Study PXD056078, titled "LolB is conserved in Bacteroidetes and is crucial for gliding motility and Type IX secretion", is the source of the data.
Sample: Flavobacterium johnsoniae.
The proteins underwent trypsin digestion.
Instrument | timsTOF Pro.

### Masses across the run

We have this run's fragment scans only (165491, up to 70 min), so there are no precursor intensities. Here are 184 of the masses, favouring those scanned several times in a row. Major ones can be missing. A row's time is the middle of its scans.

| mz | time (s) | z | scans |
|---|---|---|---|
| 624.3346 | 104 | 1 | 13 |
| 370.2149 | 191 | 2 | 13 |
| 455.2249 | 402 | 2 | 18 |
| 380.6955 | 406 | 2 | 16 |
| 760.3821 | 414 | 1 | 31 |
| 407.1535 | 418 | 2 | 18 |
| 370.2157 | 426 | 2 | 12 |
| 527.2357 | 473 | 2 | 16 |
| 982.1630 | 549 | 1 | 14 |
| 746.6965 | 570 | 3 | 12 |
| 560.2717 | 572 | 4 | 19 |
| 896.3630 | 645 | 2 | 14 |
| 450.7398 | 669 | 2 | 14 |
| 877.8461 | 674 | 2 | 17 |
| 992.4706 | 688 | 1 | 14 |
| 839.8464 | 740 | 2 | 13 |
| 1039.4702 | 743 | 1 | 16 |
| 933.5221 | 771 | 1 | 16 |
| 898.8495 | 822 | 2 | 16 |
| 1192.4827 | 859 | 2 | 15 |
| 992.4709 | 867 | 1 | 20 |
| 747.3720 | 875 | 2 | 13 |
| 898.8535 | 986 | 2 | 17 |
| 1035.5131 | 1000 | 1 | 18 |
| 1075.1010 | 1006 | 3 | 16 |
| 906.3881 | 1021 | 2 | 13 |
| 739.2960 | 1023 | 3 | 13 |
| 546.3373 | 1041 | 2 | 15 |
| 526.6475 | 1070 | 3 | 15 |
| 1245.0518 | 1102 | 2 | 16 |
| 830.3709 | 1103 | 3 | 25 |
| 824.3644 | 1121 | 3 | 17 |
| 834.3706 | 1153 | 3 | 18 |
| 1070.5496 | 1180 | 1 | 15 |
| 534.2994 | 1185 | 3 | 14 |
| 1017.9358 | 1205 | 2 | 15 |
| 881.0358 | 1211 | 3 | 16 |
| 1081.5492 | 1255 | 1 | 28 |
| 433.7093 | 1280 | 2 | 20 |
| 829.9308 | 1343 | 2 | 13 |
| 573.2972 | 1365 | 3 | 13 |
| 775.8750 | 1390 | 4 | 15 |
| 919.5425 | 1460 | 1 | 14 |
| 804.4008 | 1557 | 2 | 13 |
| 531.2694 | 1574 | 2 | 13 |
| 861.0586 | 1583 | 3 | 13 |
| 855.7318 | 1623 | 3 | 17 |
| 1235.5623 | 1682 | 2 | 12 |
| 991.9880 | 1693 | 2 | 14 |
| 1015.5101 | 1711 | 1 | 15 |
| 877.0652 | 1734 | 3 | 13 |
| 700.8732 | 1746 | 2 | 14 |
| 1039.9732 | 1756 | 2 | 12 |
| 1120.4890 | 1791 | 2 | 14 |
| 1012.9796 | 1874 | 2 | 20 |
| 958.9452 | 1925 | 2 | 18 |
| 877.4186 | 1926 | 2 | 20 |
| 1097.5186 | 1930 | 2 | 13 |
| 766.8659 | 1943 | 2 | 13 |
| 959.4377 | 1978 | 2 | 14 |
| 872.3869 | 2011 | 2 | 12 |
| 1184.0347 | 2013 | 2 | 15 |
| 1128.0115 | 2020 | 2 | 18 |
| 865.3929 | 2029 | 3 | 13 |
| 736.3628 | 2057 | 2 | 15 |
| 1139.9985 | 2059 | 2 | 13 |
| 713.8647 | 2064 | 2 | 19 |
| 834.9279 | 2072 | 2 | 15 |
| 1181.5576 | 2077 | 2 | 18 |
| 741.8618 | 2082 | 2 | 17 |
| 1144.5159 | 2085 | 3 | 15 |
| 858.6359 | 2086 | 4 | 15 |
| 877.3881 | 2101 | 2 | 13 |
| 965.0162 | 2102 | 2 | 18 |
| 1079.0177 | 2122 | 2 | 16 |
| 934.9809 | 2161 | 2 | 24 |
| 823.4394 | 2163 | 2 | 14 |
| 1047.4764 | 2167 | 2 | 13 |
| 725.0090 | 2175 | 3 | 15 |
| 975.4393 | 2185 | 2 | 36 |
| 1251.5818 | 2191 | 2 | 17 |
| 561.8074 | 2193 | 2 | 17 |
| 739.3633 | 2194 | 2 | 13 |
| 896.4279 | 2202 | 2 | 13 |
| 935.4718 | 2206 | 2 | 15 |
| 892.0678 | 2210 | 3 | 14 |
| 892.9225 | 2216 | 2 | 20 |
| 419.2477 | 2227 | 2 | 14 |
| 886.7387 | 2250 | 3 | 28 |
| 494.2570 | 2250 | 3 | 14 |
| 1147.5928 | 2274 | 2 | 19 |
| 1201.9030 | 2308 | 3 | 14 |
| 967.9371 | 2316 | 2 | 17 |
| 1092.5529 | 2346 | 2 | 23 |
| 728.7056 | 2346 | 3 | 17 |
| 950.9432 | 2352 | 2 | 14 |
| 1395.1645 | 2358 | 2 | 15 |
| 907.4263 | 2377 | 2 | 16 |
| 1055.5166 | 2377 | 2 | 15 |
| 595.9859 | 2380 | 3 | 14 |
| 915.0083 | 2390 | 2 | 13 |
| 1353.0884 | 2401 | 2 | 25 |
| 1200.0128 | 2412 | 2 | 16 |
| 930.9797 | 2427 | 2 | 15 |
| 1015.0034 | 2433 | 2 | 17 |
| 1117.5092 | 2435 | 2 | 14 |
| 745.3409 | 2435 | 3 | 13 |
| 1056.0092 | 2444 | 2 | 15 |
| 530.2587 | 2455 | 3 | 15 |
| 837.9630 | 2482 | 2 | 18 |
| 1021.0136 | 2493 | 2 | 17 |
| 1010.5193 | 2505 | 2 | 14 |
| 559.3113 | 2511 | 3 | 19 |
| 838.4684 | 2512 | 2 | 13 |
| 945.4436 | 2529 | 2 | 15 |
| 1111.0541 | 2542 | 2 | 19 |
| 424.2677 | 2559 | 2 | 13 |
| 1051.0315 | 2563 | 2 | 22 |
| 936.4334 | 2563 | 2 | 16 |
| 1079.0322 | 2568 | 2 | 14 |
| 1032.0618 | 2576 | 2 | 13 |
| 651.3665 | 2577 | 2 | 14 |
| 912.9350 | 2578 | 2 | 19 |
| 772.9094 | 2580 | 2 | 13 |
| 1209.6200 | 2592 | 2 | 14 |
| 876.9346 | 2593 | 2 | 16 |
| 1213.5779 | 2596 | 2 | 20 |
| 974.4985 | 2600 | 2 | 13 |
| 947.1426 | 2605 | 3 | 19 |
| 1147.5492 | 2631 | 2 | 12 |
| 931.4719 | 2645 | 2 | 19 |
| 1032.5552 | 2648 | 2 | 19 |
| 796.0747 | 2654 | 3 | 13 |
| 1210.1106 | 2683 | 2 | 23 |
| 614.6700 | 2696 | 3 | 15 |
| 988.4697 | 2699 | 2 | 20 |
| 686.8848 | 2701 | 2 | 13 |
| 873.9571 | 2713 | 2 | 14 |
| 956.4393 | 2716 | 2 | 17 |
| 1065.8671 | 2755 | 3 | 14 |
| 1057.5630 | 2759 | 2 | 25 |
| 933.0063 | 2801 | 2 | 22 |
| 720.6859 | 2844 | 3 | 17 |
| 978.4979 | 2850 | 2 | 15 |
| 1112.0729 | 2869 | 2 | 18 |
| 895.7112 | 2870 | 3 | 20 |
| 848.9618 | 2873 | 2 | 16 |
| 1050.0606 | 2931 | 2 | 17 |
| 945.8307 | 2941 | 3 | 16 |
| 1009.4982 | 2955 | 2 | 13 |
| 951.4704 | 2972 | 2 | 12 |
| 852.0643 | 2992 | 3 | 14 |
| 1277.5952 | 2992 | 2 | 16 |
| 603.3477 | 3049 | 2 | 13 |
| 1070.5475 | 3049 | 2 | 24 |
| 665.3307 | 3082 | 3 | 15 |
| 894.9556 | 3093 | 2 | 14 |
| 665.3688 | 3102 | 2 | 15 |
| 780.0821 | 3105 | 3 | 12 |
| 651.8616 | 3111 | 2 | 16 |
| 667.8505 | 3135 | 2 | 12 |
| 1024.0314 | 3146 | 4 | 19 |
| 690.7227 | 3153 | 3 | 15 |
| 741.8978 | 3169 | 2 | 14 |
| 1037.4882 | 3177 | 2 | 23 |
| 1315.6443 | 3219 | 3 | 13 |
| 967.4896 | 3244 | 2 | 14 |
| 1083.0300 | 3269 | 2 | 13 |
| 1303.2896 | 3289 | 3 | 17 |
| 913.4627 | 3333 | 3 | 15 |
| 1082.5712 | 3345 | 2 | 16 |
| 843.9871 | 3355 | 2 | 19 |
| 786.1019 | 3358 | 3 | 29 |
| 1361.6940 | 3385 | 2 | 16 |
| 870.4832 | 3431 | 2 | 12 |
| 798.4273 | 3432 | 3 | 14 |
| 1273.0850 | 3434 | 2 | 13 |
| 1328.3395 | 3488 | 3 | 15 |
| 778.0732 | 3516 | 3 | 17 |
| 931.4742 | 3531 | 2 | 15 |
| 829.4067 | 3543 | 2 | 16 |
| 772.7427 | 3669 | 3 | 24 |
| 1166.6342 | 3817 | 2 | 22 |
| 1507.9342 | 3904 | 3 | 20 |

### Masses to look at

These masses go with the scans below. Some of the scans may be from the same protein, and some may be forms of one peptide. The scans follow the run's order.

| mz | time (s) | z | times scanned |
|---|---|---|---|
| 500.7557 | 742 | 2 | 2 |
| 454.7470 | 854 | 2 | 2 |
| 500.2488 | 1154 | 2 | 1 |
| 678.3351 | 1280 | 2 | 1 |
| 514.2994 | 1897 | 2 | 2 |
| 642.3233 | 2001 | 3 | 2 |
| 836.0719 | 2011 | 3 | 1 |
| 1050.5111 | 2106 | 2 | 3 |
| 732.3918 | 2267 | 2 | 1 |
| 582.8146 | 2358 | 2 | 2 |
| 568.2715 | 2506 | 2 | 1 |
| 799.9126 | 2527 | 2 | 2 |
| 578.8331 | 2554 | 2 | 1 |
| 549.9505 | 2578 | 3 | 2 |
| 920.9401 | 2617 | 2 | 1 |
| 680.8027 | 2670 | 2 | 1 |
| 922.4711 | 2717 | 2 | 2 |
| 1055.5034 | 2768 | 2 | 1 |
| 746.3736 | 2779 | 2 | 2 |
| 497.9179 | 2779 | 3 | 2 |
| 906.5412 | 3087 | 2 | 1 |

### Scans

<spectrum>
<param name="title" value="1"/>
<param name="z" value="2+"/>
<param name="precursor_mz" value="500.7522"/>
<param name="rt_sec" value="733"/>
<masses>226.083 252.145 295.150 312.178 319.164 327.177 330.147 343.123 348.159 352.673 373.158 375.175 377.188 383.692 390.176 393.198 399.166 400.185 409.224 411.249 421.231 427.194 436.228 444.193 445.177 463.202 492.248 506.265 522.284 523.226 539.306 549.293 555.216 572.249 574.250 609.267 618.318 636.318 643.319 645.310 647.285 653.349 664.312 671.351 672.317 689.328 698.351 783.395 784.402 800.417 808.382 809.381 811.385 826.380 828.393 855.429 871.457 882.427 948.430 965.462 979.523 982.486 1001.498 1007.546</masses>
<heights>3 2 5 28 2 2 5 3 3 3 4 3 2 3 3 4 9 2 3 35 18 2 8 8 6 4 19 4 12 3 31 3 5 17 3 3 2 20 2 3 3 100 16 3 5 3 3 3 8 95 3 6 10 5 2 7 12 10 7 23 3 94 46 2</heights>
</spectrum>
Call: EAFNQVHR
Estimated probability: 99%
Annotated peaks:
m/z 653.349: y5
m/z 800.417: y6
m/z 411.249: y3
m/z 539.306: y4
m/z 312.178: y2
m/z 636.318: y5-NH3
m/z 572.249: b5-H2O
m/z 871.457: y7
m/z 522.284: y4-NH3
m/z 436.228: y7++
m/z 444.193: b4-H2O
m/z 445.177: b4-NH3
m/z 826.380: b7
m/z 330.147: b3-H2O
m/z 295.150: y2-NH3
m/z 348.159: b3
m/z 783.395: y6-NH3
m/z 390.176: internal-FNQ
m/z 689.328: b6
m/z 808.382: b7-H2O
m/z 327.177: y5++

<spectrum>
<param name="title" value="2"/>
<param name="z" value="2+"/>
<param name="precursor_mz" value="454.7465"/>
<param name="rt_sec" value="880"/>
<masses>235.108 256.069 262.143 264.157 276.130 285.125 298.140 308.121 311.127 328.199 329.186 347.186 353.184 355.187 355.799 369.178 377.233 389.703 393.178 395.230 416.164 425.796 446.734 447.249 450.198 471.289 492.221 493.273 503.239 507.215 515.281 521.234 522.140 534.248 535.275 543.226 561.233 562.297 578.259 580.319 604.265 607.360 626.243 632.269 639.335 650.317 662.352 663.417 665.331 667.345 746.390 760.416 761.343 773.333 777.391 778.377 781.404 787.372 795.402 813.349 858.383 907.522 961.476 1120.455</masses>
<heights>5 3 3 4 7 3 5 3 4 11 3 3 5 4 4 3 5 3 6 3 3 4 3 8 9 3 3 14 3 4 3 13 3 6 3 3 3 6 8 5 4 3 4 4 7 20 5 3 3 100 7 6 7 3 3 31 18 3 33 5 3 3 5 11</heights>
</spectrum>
Call: IQSSFQAK
Estimated probability: 99%
Annotated peaks:
m/z 667.345: y6
m/z 795.402: y7
m/z 778.377: y7-NH3
m/z 650.317: y6-NH3
m/z 493.273: y4
m/z 328.199: y3-H2O
m/z 450.198: internal-QSSF
m/z 562.297: y5-H2O
m/z 235.108: internal-SF
m/z 580.319: y5
m/z 329.186: b3
m/z 777.391: y7-H2O

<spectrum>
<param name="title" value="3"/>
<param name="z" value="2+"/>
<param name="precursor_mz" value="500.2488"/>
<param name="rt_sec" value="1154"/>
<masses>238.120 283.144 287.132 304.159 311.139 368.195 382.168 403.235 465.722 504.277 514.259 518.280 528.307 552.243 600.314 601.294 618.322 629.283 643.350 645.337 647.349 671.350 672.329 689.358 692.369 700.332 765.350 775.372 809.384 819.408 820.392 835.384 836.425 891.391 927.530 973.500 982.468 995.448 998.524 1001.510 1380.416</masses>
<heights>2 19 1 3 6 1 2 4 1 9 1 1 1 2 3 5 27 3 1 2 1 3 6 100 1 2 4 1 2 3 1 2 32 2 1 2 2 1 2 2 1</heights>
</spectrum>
Call: YFANTVER
Estimated probability: 99%
Annotated peaks:
m/z 689.358: y6
m/z 836.425: y7
m/z 618.322: y5
m/z 283.144: a2
m/z 504.277: y4
m/z 311.139: b2
m/z 672.329: y6-NH3
m/z 601.294: y5-NH3
m/z 304.159: y2
m/z 671.350: y6-H2O
m/z 600.314: y5-H2O
m/z 287.132: y2-NH3

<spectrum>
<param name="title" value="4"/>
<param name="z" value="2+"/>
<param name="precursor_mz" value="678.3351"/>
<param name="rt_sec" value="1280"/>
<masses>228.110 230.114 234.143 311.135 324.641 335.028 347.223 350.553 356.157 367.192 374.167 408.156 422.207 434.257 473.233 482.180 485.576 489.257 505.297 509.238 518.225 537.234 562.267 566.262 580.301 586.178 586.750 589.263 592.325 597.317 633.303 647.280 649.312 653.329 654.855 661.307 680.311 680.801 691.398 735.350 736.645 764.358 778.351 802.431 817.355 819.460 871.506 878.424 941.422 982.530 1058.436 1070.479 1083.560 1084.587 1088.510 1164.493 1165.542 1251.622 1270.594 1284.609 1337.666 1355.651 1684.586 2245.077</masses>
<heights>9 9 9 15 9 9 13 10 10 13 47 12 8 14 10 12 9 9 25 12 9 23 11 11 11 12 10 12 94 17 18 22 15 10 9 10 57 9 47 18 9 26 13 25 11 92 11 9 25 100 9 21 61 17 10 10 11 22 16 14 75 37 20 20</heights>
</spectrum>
Call: SGQTYQVSASISK
Estimated probability: 90%
Annotated peaks:
m/z 982.530: y9
m/z 592.325: y6
m/z 819.460: y8
m/z 1083.560: y10
m/z 691.398: y7
m/z 374.167: b4
m/z 764.358: b7
m/z 505.297: y5
m/z 802.431: y8-NH3
m/z 537.234: b5
m/z 1251.622: y12-NH3
m/z 647.280: b6-H2O
m/z 597.317: y11-H2O++
m/z 434.257: y4
m/z 347.223: y3
m/z 509.238: a5
m/z 356.157: b4-H2O
m/z 230.114: internal-QT
m/z 234.143: y2

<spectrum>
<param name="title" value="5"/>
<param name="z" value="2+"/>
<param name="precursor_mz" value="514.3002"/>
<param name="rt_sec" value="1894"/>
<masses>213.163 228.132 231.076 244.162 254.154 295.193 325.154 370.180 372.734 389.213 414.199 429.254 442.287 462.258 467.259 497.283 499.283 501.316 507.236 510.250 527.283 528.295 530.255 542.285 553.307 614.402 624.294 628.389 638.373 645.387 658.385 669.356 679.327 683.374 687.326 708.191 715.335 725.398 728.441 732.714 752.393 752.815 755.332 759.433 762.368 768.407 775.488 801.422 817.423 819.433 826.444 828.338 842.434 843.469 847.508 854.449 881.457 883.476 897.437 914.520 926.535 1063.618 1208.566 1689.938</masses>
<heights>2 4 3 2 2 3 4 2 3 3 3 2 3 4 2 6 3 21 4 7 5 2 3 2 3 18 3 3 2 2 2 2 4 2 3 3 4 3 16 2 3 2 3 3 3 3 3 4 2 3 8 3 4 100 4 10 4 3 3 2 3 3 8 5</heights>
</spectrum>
Call: AIDNLNIVR
Estimated probability: 99%
Annotated peaks:
m/z 843.469: y7
m/z 501.316: y4
m/z 614.402: y5
m/z 728.441: y6
m/z 826.444: y7-NH3
m/z 527.283: b5
m/z 414.199: b4
m/z 624.294: b6-NH3

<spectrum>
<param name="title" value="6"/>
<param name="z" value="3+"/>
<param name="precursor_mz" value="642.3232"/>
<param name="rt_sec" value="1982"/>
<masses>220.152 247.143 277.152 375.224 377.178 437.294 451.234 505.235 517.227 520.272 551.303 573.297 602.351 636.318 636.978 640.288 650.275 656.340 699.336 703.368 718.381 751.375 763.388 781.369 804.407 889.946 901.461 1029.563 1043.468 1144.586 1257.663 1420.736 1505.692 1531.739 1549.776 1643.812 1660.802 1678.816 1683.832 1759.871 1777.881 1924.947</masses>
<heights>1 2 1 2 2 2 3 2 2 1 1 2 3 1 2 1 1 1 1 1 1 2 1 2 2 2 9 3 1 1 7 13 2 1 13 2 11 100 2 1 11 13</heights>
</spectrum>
Call: FVEEYLDKPSDNLVEK
Estimated probability: 99%
Annotated peaks:
m/z 1678.816: y14
m/z 1549.776: y13
m/z 1420.736: y12
m/z 1924.947: precursor
m/z 1660.802: y14-H2O
m/z 1777.881: y15
m/z 901.461: y8
m/z 1257.663: y11
m/z 602.351: y5
m/z 451.234: y8++
m/z 1029.563: y9
m/z 247.143: b2
m/z 804.407: y7
m/z 505.235: b4
m/z 781.369: b6
m/z 375.224: y3
m/z 636.318: precursor-H2O+++
m/z 1144.586: y10
m/z 650.275: b5-H2O
m/z 277.152: internal-YL
m/z 1759.871: y15-H2O

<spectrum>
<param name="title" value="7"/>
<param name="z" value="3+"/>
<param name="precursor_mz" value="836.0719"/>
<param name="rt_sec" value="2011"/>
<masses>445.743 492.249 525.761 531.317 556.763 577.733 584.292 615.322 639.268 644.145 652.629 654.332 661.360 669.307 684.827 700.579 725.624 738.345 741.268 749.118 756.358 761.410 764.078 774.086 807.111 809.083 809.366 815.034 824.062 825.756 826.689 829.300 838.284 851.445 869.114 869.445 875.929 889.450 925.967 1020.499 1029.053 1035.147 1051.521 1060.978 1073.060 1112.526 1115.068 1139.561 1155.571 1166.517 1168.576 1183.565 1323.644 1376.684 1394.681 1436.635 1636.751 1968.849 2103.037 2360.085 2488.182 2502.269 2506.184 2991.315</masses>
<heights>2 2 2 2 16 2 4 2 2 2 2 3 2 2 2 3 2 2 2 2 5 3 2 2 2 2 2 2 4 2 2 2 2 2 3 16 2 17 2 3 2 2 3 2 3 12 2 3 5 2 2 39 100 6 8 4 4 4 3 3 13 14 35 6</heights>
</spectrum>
Call: YDKYSVLNEAPSSYQTEAALEK
Estimated probability: 90%
Annotated peaks:
m/z 1323.644: y12
m/z 1183.565: b10
m/z 889.450: y8
m/z 556.763: b9++
m/z 869.445: b7
m/z 1112.526: b9
m/z 1394.681: y13
m/z 1376.684: y13-H2O
m/z 1155.571: a10
m/z 756.358: b6
m/z 2360.085: b21
m/z 761.410: y7
m/z 1139.561: y10
m/z 738.345: b6-H2O
m/z 492.249: b8++
m/z 851.445: b7-H2O
m/z 1166.517: b10-NH3
m/z 531.317: y5
m/z 639.268: b5-H2O
m/z 809.366: b14++
m/z 875.929: y16++

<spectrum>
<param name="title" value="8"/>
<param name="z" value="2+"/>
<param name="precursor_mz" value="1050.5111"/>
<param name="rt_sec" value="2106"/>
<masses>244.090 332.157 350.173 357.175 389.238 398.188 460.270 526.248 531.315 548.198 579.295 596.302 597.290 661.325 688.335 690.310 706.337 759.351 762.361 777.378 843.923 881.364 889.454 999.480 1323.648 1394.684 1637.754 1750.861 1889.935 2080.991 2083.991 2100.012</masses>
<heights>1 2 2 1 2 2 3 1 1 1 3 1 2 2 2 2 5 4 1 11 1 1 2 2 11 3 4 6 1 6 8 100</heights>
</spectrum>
Compared with scan 7, the neutral mass is about 406.19 Da lighter. Shared peaks include that scan's y5, y8, y12 and y13. Shifted by that mass: that scan's b6 to 350.173 (b3 here), b9 to 706.337 (b6 here), b10 to 777.378 (b7 here).
Call: YSVLNEAPSSYQTEAALEK
Estimated probability: 99%
Annotated peaks:
m/z 2100.012: precursor
m/z 1323.648: y12
m/z 777.378: b7
m/z 1750.861: y16
m/z 706.337: b6
m/z 1637.754: y15
m/z 1394.684: y13
m/z 460.270: y4
m/z 350.173: b3
m/z 332.157: b3-H2O
m/z 889.454: y8
m/z 389.238: y3
m/z 688.335: b6-H2O
m/z 762.361: y14++
m/z 531.315: y5
m/z 357.175: internal-LNE

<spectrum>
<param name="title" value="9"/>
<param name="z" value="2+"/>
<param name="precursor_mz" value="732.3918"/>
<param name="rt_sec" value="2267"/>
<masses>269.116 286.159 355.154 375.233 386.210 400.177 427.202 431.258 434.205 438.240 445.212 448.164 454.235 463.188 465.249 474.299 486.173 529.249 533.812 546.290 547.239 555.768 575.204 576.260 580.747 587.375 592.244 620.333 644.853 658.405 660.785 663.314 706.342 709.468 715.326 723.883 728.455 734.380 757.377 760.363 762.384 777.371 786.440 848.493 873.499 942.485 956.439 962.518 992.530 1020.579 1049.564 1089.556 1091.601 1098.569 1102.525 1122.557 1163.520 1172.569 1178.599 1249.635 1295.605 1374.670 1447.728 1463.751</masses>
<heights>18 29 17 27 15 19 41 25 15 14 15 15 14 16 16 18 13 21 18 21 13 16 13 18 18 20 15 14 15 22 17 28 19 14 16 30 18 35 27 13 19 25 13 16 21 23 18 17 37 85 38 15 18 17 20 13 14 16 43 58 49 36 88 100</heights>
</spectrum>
Call: TIAESNNFIVLDK
Estimated probability: 99%
Annotated peaks:
m/z 1249.635: y11
m/z 1178.599: y10
m/z 1049.564: y9
m/z 723.883: precursor-NH3++
m/z 587.375: y5
m/z 474.299: y4
m/z 962.518: y8
m/z 848.493: y7
m/z 1089.556: b10

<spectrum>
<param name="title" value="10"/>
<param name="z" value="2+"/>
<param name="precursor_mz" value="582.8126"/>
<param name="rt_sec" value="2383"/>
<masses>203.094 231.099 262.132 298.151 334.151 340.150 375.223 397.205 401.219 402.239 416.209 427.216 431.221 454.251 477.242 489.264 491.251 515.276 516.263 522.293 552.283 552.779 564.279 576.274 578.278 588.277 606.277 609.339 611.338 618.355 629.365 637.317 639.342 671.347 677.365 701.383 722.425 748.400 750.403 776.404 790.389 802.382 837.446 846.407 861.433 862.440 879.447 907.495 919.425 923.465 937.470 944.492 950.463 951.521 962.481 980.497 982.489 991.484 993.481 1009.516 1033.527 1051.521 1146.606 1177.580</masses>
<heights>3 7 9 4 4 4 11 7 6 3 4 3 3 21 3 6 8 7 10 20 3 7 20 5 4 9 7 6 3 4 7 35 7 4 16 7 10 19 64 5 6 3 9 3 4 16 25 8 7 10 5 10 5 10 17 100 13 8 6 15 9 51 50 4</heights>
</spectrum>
Call: LATELDFIDK
Estimated probability: 99%
Annotated peaks:
m/z 980.497: y8
m/z 750.403: y6
m/z 1051.521: y9
m/z 637.317: y5
m/z 879.447: y7
m/z 522.293: y4
m/z 962.481: y8-H2O
m/z 375.223: y3
m/z 1033.527: y9-H2O
m/z 397.205: b4-H2O
m/z 231.099: internal-TE
m/z 790.389: b7
m/z 861.433: y7-H2O
m/z 431.221: y7-H2O++
Probable second peptide in the scan: GVFNAISGSWK/2 at m/z 583.30, with y4 477.242, y5 564.279, y6 677.365, y7 748.400, y8 862.440

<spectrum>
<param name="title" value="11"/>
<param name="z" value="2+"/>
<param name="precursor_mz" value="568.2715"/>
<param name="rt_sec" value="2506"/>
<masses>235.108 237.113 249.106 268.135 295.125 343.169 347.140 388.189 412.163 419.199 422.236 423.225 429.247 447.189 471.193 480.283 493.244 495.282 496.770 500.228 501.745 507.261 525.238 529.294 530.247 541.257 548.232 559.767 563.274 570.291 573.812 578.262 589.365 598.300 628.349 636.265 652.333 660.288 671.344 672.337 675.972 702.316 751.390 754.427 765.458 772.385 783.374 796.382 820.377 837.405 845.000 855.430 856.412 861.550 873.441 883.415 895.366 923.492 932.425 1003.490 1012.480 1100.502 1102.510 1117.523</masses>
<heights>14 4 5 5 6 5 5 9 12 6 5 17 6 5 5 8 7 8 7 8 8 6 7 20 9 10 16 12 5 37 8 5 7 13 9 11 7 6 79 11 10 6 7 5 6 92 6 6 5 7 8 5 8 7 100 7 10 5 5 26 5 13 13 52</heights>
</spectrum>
Call: DFTTTFFEK
Estimated probability: 99%
Annotated peaks:
m/z 873.441: y7
m/z 772.385: y6
m/z 671.344: y5
m/z 570.291: y4
m/z 1003.490: y8-NH3
m/z 423.225: y3
m/z 548.232: b5-H2O
m/z 235.108: a2
m/z 856.412: y7-NH3
m/z 501.745: y8-H2O++
m/z 525.238: internal-TFFE
m/z 855.430: y7-H2O
m/z 447.189: b4-H2O

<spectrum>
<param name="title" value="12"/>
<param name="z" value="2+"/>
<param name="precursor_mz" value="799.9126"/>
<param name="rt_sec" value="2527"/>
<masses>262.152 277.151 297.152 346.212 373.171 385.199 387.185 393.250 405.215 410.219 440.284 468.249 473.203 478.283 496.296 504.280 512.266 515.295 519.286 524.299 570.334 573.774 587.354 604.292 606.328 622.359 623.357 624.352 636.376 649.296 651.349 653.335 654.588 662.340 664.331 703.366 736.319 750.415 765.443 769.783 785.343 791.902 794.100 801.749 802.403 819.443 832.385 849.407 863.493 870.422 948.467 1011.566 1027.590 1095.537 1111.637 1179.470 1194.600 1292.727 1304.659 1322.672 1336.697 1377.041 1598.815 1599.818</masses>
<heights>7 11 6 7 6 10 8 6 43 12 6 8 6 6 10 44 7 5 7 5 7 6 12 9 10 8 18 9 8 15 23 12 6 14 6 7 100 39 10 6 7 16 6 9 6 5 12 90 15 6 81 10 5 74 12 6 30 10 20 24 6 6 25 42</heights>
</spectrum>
Call: YLQVFVISNGTDSR
Estimated probability: 99%
Annotated peaks:
m/z 736.319: y7
m/z 849.407: y8
m/z 948.467: y9
m/z 1095.537: y10
m/z 504.280: b4
m/z 405.215: b3
m/z 1599.818: precursor 13C
m/z 750.415: b6
m/z 1194.600: y11
m/z 1598.815: precursor
m/z 1322.672: y12
m/z 651.349: b5
m/z 1304.659: y12-H2O
m/z 623.357: a5
m/z 649.296: y6
m/z 863.493: b7
m/z 832.385: y8-NH3
m/z 653.335: y12-NH3++
m/z 277.151: b2
m/z 346.212: internal-VFV
m/z 262.152: y2

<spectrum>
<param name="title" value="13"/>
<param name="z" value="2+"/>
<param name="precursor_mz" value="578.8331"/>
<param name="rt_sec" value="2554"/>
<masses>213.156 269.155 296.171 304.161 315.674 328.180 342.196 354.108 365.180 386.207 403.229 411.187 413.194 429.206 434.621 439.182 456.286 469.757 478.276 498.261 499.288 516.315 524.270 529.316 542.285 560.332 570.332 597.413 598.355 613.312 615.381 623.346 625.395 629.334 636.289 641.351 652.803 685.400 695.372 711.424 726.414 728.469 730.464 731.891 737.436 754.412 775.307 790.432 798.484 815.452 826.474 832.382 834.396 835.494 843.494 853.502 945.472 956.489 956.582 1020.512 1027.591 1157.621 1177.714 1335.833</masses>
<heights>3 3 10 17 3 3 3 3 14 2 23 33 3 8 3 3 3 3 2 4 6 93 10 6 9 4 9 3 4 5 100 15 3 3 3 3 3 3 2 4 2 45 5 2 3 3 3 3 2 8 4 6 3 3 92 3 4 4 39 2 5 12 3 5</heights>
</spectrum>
Call: EALDLVLVER
Estimated probability: 99%
Annotated peaks:
m/z 615.381: y5
m/z 516.315: y4
m/z 843.494: y7
m/z 728.469: y6
m/z 956.582: y8
m/z 411.187: b4-H2O
m/z 403.229: y3
m/z 304.161: y2
m/z 623.346: b6-H2O
m/z 524.270: b5-H2O
m/z 542.285: b5
m/z 429.206: b4
m/z 499.288: y4-NH3
m/z 826.474: y7-NH3
m/z 598.355: y5-NH3
m/z 641.351: b6
m/z 853.502: b8
m/z 835.494: b8-H2O
m/z 386.207: y3-NH3

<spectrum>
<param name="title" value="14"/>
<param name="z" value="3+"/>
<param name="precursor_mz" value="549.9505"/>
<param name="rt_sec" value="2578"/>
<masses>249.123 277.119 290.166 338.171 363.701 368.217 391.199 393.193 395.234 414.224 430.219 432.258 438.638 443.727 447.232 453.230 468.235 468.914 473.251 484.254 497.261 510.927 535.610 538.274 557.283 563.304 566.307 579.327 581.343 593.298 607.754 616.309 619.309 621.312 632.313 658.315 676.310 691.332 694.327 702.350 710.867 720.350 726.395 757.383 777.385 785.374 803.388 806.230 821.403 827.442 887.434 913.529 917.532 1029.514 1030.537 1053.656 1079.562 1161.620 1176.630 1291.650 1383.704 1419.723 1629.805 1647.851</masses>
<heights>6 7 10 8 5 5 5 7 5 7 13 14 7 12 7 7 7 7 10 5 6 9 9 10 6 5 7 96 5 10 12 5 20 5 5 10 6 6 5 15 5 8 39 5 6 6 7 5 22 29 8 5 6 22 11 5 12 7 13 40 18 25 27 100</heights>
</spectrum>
Call: DLKDFTTTFFEKR
Estimated probability: 99%
Annotated peaks:
m/z 579.327: y4
m/z 726.395: y5
m/z 827.442: y6
m/z 1419.723: y11
m/z 821.403: b7
m/z 619.309: b5
m/z 702.350: b6-H2O
m/z 432.258: y3
m/z 290.166: y4++
m/z 720.350: b6
m/z 277.119: internal-FE
m/z 803.388: b7-H2O
m/z 414.224: y6++
m/z 249.123: internal-FT
m/z 391.199: internal-KDF
m/z 363.701: y5++

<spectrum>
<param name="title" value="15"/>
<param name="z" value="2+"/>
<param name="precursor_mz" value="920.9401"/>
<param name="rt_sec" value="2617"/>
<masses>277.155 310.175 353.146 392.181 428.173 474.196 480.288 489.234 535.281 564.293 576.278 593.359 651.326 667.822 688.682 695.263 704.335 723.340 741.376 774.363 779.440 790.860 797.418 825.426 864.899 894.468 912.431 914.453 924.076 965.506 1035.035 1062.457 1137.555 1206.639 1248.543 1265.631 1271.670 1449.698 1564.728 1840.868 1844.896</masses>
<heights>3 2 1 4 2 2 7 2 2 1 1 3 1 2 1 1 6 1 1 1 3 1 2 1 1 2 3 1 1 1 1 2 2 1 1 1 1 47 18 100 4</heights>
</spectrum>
Call: IYDPSQGDADWIGLYK
Estimated probability: 99%
Annotated peaks:
m/z 1840.868: precursor
m/z 1449.698: y13
m/z 1564.728: y14
m/z 480.288: y4
m/z 704.335: b6
m/z 392.181: b3
m/z 277.155: b2
m/z 593.359: y5
m/z 912.431: precursor-NH3++
m/z 779.440: y6
m/z 1137.555: y10
m/z 667.822: y12-H2O++
m/z 894.468: y7
m/z 310.175: y2
m/z 489.234: b4
m/z 1265.631: y11
m/z 774.363: y14-NH3++
m/z 965.506: y8

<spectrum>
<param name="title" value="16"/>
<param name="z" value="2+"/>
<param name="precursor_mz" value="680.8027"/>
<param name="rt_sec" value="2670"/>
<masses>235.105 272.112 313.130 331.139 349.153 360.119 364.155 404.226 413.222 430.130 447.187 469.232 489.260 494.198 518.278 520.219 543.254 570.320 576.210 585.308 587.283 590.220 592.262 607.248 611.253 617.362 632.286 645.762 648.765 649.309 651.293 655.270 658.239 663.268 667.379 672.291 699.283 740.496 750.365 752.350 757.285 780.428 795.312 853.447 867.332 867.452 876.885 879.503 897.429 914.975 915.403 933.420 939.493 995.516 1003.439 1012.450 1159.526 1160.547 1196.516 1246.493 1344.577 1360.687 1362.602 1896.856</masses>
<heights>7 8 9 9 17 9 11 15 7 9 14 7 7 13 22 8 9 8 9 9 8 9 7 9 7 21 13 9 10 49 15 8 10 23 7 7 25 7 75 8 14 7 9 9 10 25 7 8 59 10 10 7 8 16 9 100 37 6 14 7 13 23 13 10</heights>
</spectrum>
Call: NSFDFTMNWAK
Estimated probability: 99%
Annotated peaks:
m/z 1012.450: y8
m/z 750.365: y6
m/z 897.429: y7
m/z 649.309: y5
m/z 1159.526: y9
m/z 518.278: y4
m/z 349.153: b3
m/z 404.226: y3
m/z 632.286: y5-NH3
m/z 331.139: b3-H2O
m/z 611.253: b5
m/z 672.291: precursor-NH3++

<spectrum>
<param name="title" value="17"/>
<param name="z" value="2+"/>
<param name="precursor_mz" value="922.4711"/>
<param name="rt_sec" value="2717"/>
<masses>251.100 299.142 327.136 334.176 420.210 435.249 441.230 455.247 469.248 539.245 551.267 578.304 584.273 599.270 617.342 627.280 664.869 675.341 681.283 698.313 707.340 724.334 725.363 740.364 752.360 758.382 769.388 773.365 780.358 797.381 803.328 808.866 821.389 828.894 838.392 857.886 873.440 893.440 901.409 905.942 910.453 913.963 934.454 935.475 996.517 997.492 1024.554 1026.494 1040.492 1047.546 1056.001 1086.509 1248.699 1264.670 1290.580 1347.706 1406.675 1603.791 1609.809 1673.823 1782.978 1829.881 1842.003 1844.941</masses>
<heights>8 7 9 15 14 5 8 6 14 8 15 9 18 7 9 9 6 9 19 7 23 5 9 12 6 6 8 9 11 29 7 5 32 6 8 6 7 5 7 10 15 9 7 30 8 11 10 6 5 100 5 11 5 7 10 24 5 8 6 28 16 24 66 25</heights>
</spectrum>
Call: AVYYSNVILNGVMGSEK
Estimated probability: 99%
Annotated peaks:
m/z 1047.546: y10
m/z 821.389: y8
m/z 797.381: b7
m/z 1673.823: y15
m/z 1347.706: y13
m/z 707.340: y7
m/z 681.283: b6-NH3
m/z 584.273: b5
m/z 334.176: b3
m/z 910.453: b8
m/z 420.210: y4
m/z 780.358: b7-NH3
m/z 913.963: precursor-NH3++
m/z 327.136: internal-YY
m/z 769.388: a7
m/z 698.313: b6
m/z 934.454: y9
m/z 828.894: y15-NH3++
m/z 893.440: b8-NH3

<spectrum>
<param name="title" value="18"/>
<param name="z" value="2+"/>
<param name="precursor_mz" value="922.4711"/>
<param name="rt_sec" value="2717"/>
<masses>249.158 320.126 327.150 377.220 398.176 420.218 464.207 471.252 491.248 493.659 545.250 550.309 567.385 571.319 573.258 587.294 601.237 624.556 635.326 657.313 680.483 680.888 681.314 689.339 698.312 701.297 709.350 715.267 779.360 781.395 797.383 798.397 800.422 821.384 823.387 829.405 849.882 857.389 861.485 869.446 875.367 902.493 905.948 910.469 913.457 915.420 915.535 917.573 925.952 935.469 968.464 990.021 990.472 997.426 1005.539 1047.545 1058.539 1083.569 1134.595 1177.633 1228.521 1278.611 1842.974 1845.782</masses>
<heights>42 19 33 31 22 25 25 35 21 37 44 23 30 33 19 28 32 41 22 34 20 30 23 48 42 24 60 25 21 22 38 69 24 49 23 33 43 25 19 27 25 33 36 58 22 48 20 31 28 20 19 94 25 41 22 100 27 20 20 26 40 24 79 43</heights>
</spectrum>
The same precursor as scan 17 and at about the same time. Shared peaks include scan 17's b6, b7, b8, y8 and y10.
Call: AVYYSNVILNGVMGSEK
Estimated probability: 90%
Annotated peaks:
m/z 1047.545: y10
m/z 910.469: b8
m/z 821.384: y8
m/z 689.339: y7-H2O
m/z 698.312: b6
m/z 797.383: b7
m/z 1005.539: b9-H2O
m/z 913.457: precursor-H2O++

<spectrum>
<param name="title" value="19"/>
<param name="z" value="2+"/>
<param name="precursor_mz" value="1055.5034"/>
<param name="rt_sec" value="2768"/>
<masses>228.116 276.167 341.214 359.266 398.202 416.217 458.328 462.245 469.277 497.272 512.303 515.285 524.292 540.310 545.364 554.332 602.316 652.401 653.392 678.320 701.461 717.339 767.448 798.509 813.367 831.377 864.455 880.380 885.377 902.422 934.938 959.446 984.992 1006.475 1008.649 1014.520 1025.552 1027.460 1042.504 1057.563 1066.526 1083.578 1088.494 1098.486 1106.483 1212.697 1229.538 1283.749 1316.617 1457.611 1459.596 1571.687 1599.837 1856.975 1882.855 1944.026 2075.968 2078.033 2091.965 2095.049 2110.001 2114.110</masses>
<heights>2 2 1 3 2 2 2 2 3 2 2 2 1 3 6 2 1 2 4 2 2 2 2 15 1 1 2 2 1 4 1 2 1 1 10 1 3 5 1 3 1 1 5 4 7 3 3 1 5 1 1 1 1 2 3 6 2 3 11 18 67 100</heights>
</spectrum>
Call: VQLQALNNMAFSDSEWTR
Estimated probability: 90%
Annotated peaks:
m/z 2110.001: precursor
m/z 1027.460: y8
m/z 653.392: b6
m/z 1098.486: y9
m/z 540.310: b5
m/z 1882.855: y16
m/z 1229.538: y10
m/z 469.277: b4
m/z 880.380: y7
m/z 462.245: y3
m/z 276.167: y2
m/z 678.320: y5
m/z 864.455: b8-NH3
m/z 767.448: b7
m/z 1066.526: b10-NH3
m/z 1083.578: b10
m/z 341.214: b3
m/z 1457.611: y12

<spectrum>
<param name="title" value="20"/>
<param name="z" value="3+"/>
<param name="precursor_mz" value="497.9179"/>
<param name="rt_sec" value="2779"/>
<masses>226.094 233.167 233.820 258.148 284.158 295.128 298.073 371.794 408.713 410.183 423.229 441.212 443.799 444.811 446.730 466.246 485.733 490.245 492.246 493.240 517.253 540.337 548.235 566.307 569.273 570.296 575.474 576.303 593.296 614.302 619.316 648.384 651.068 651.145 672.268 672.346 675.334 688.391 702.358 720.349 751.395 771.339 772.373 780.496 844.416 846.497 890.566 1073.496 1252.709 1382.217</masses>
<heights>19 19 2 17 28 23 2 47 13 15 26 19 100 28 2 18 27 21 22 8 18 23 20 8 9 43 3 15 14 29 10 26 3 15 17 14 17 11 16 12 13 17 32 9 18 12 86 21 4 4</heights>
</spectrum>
Against scan 14, the neutral mass is about 156.10 Da lighter. Shared peaks include scan 14's b5 and b6. Moved by the same mass: scan 14's y4 to 423.229 (y3 here), y5 to 570.296 (y4 here).
Call: DLKDFTTTFFEK
Estimated probability: 90%
Annotated peaks:
m/z 570.296: y4
m/z 772.373: y6
m/z 423.229: y3
m/z 492.246: precursor-NH3+++
m/z 258.148: y2-H2O
m/z 702.358: b6-H2O
m/z 720.349: b6
m/z 619.316: b5

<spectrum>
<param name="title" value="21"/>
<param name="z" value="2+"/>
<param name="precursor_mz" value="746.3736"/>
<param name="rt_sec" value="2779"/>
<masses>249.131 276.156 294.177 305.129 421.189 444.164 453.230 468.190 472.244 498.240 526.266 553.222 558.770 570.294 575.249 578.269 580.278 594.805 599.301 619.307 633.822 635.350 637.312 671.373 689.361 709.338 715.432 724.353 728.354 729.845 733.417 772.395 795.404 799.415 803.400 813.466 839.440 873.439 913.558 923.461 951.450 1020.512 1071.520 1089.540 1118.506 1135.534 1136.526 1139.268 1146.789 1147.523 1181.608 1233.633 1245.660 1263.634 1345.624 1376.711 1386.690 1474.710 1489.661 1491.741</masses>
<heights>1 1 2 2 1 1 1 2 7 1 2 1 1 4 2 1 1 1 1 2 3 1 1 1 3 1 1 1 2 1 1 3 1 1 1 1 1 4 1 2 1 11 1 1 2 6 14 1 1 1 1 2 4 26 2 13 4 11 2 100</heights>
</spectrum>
Compared with scan 14, this peptide measures about 156.10 Da lighter. Shared peaks include that scan's b5. Shifted by that mass: that scan's y3 to 276.156 (y2 here), y5 to 570.294 (y4 here), y11 to 1263.634 (y10 here).
Call: DLKDFTTTFFEK
Estimated probability: 99%
Annotated peaks:
m/z 1491.741: precursor
m/z 1263.634: y10
m/z 1376.711: y11
m/z 1020.512: y8
m/z 472.244: b4
m/z 1135.534: y9
m/z 873.439: y7
m/z 570.294: y4
m/z 772.395: y6
m/z 1345.624: b11
m/z 1118.506: y9-NH3
m/z 526.266: b9-H2O++
m/z 619.307: b5
m/z 803.400: b7-H2O
m/z 276.156: y2

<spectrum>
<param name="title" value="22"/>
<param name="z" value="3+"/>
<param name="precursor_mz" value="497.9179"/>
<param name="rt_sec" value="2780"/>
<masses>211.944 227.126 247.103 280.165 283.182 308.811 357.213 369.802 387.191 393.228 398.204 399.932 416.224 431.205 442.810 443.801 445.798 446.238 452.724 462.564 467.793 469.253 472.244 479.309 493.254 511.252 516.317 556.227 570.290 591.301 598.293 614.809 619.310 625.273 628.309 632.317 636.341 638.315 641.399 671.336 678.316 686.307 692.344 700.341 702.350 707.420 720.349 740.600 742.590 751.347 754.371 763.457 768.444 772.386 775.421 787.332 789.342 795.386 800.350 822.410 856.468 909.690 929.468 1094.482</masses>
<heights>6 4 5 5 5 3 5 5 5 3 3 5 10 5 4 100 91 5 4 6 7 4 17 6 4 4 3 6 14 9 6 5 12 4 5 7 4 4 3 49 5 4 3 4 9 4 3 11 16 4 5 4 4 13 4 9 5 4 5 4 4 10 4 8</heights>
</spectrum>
Same precursor as scan 20 and at about the same time. Recurring here: scan 20's b5, b6, y4 and y6.
Call: DLKDFTTTFFEK
Estimated probability: 99%
Annotated peaks:
m/z 671.336: y5
m/z 472.244: b4
m/z 570.290: y4
m/z 772.386: y6
m/z 619.310: b5
m/z 702.350: b6-H2O
m/z 632.317: y10++
m/z 754.371: y6-H2O
m/z 357.213: b3
m/z 452.724: b8-H2O++
m/z 720.349: b6

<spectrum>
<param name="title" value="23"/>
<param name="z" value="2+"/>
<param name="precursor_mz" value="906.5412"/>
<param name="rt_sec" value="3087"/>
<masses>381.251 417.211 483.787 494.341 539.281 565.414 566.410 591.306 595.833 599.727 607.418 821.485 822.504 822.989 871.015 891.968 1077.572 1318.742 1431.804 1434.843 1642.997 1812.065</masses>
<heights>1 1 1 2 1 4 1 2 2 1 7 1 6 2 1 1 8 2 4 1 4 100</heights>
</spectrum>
Call: AVPLLLKPELFSSLER
Estimated probability: 90%
Annotated peaks:
m/z 1812.065: precursor
m/z 1077.572: y9
m/z 607.418: b6
m/z 1431.804: y12
m/z 1318.742: y11
m/z 494.341: b5
m/z 591.306: y5
m/z 871.015: y15++
m/z 821.485: y14++
m/z 381.251: b4
m/z 539.281: y9++

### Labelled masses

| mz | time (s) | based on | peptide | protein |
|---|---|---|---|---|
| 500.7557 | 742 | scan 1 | EAFNQVHR | Type I restriction enzyme endonuclease subunit (A5FBL4) |
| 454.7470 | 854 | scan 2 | IQSSFQAK | Type I restriction enzyme endonuclease subunit (A5FBL4) |
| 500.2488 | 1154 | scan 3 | YFANTVER | Type I restriction enzyme endonuclease subunit (A5FBL4) |
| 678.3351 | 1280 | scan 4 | SGQTYQVSASISK | RagB/SusD domain protein (A5FCW3) |
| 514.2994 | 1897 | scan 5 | AIDNLNIVR | RagB/SusD domain protein (A5FCW3) |
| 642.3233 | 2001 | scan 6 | FVEEYLDKPSDNLVEK | Type I restriction enzyme endonuclease subunit (A5FBL4) |
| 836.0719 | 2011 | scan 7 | YDKYSVLNEAPSSYQTEAALEK | Type I restriction enzyme endonuclease subunit (A5FBL4) |
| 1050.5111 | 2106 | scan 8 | YSVLNEAPSSYQTEAALEK | Type I restriction enzyme endonuclease subunit (A5FBL4) |
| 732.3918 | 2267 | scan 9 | TIAESNNFIVLDK | Type I restriction enzyme endonuclease subunit (A5FBL4) |
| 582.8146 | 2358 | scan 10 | LATELDFIDK | Type I restriction enzyme endonuclease subunit (A5FBL4) |
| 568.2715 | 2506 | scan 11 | DFTTTFFEK | Type I restriction enzyme endonuclease subunit (A5FBL4) |
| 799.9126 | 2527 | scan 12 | YLQVFVISNGTDSR | Type I restriction enzyme endonuclease subunit (A5FBL4) |
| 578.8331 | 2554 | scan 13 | EALDLVLVER | RagB/SusD domain protein (A5FCW3) |
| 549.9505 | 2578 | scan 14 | DLKDFTTTFFEKR | Type I restriction enzyme endonuclease subunit (A5FBL4) |
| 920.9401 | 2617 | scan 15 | IYDPSQGDADWIGLYK | RagB/SusD domain protein (A5FCW3) |
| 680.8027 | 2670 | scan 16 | NSFDFTMNWAK | Type I restriction enzyme endonuclease subunit (A5FBL4) |
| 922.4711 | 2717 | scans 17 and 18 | AVYYSNVILNGVMGSEK | RagB/SusD domain protein (A5FCW3) |
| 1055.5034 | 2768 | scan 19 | VQLQALNNMAFSDSEWTR | Type I restriction enzyme endonuclease subunit (A5FBL4) |
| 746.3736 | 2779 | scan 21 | DLKDFTTTFFEK | Type I restriction enzyme endonuclease subunit (A5FBL4) |
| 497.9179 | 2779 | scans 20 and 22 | DLKDFTTTFFEK | Type I restriction enzyme endonuclease subunit (A5FBL4) |
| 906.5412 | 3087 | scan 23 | AVPLLLKPELFSSLER | RagB/SusD domain protein (A5FCW3) |

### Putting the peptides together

- Scans 1, 2, 3, 6, 7, 8, 9, 10, 11, 12, 14, 16, 19, 20, 21 and 22: 14 peptides of Type I restriction enzyme endonuclease subunit (Fjoh_4396, A5FBL4). These scans cover residues 9-43, 71-104, 180-187, 202-223, 226-236, 244-256, 292-299 and 328-337 of its 1038 residues.
- Scans 4, 5, 13, 15, 17, 18 and 23: 6 peptides of RagB/SusD domain protein (Fjoh_3944, A5FCW3). These scans cover residues 89-121, 163-178, 353-361 and 367-389 of its 451 residues.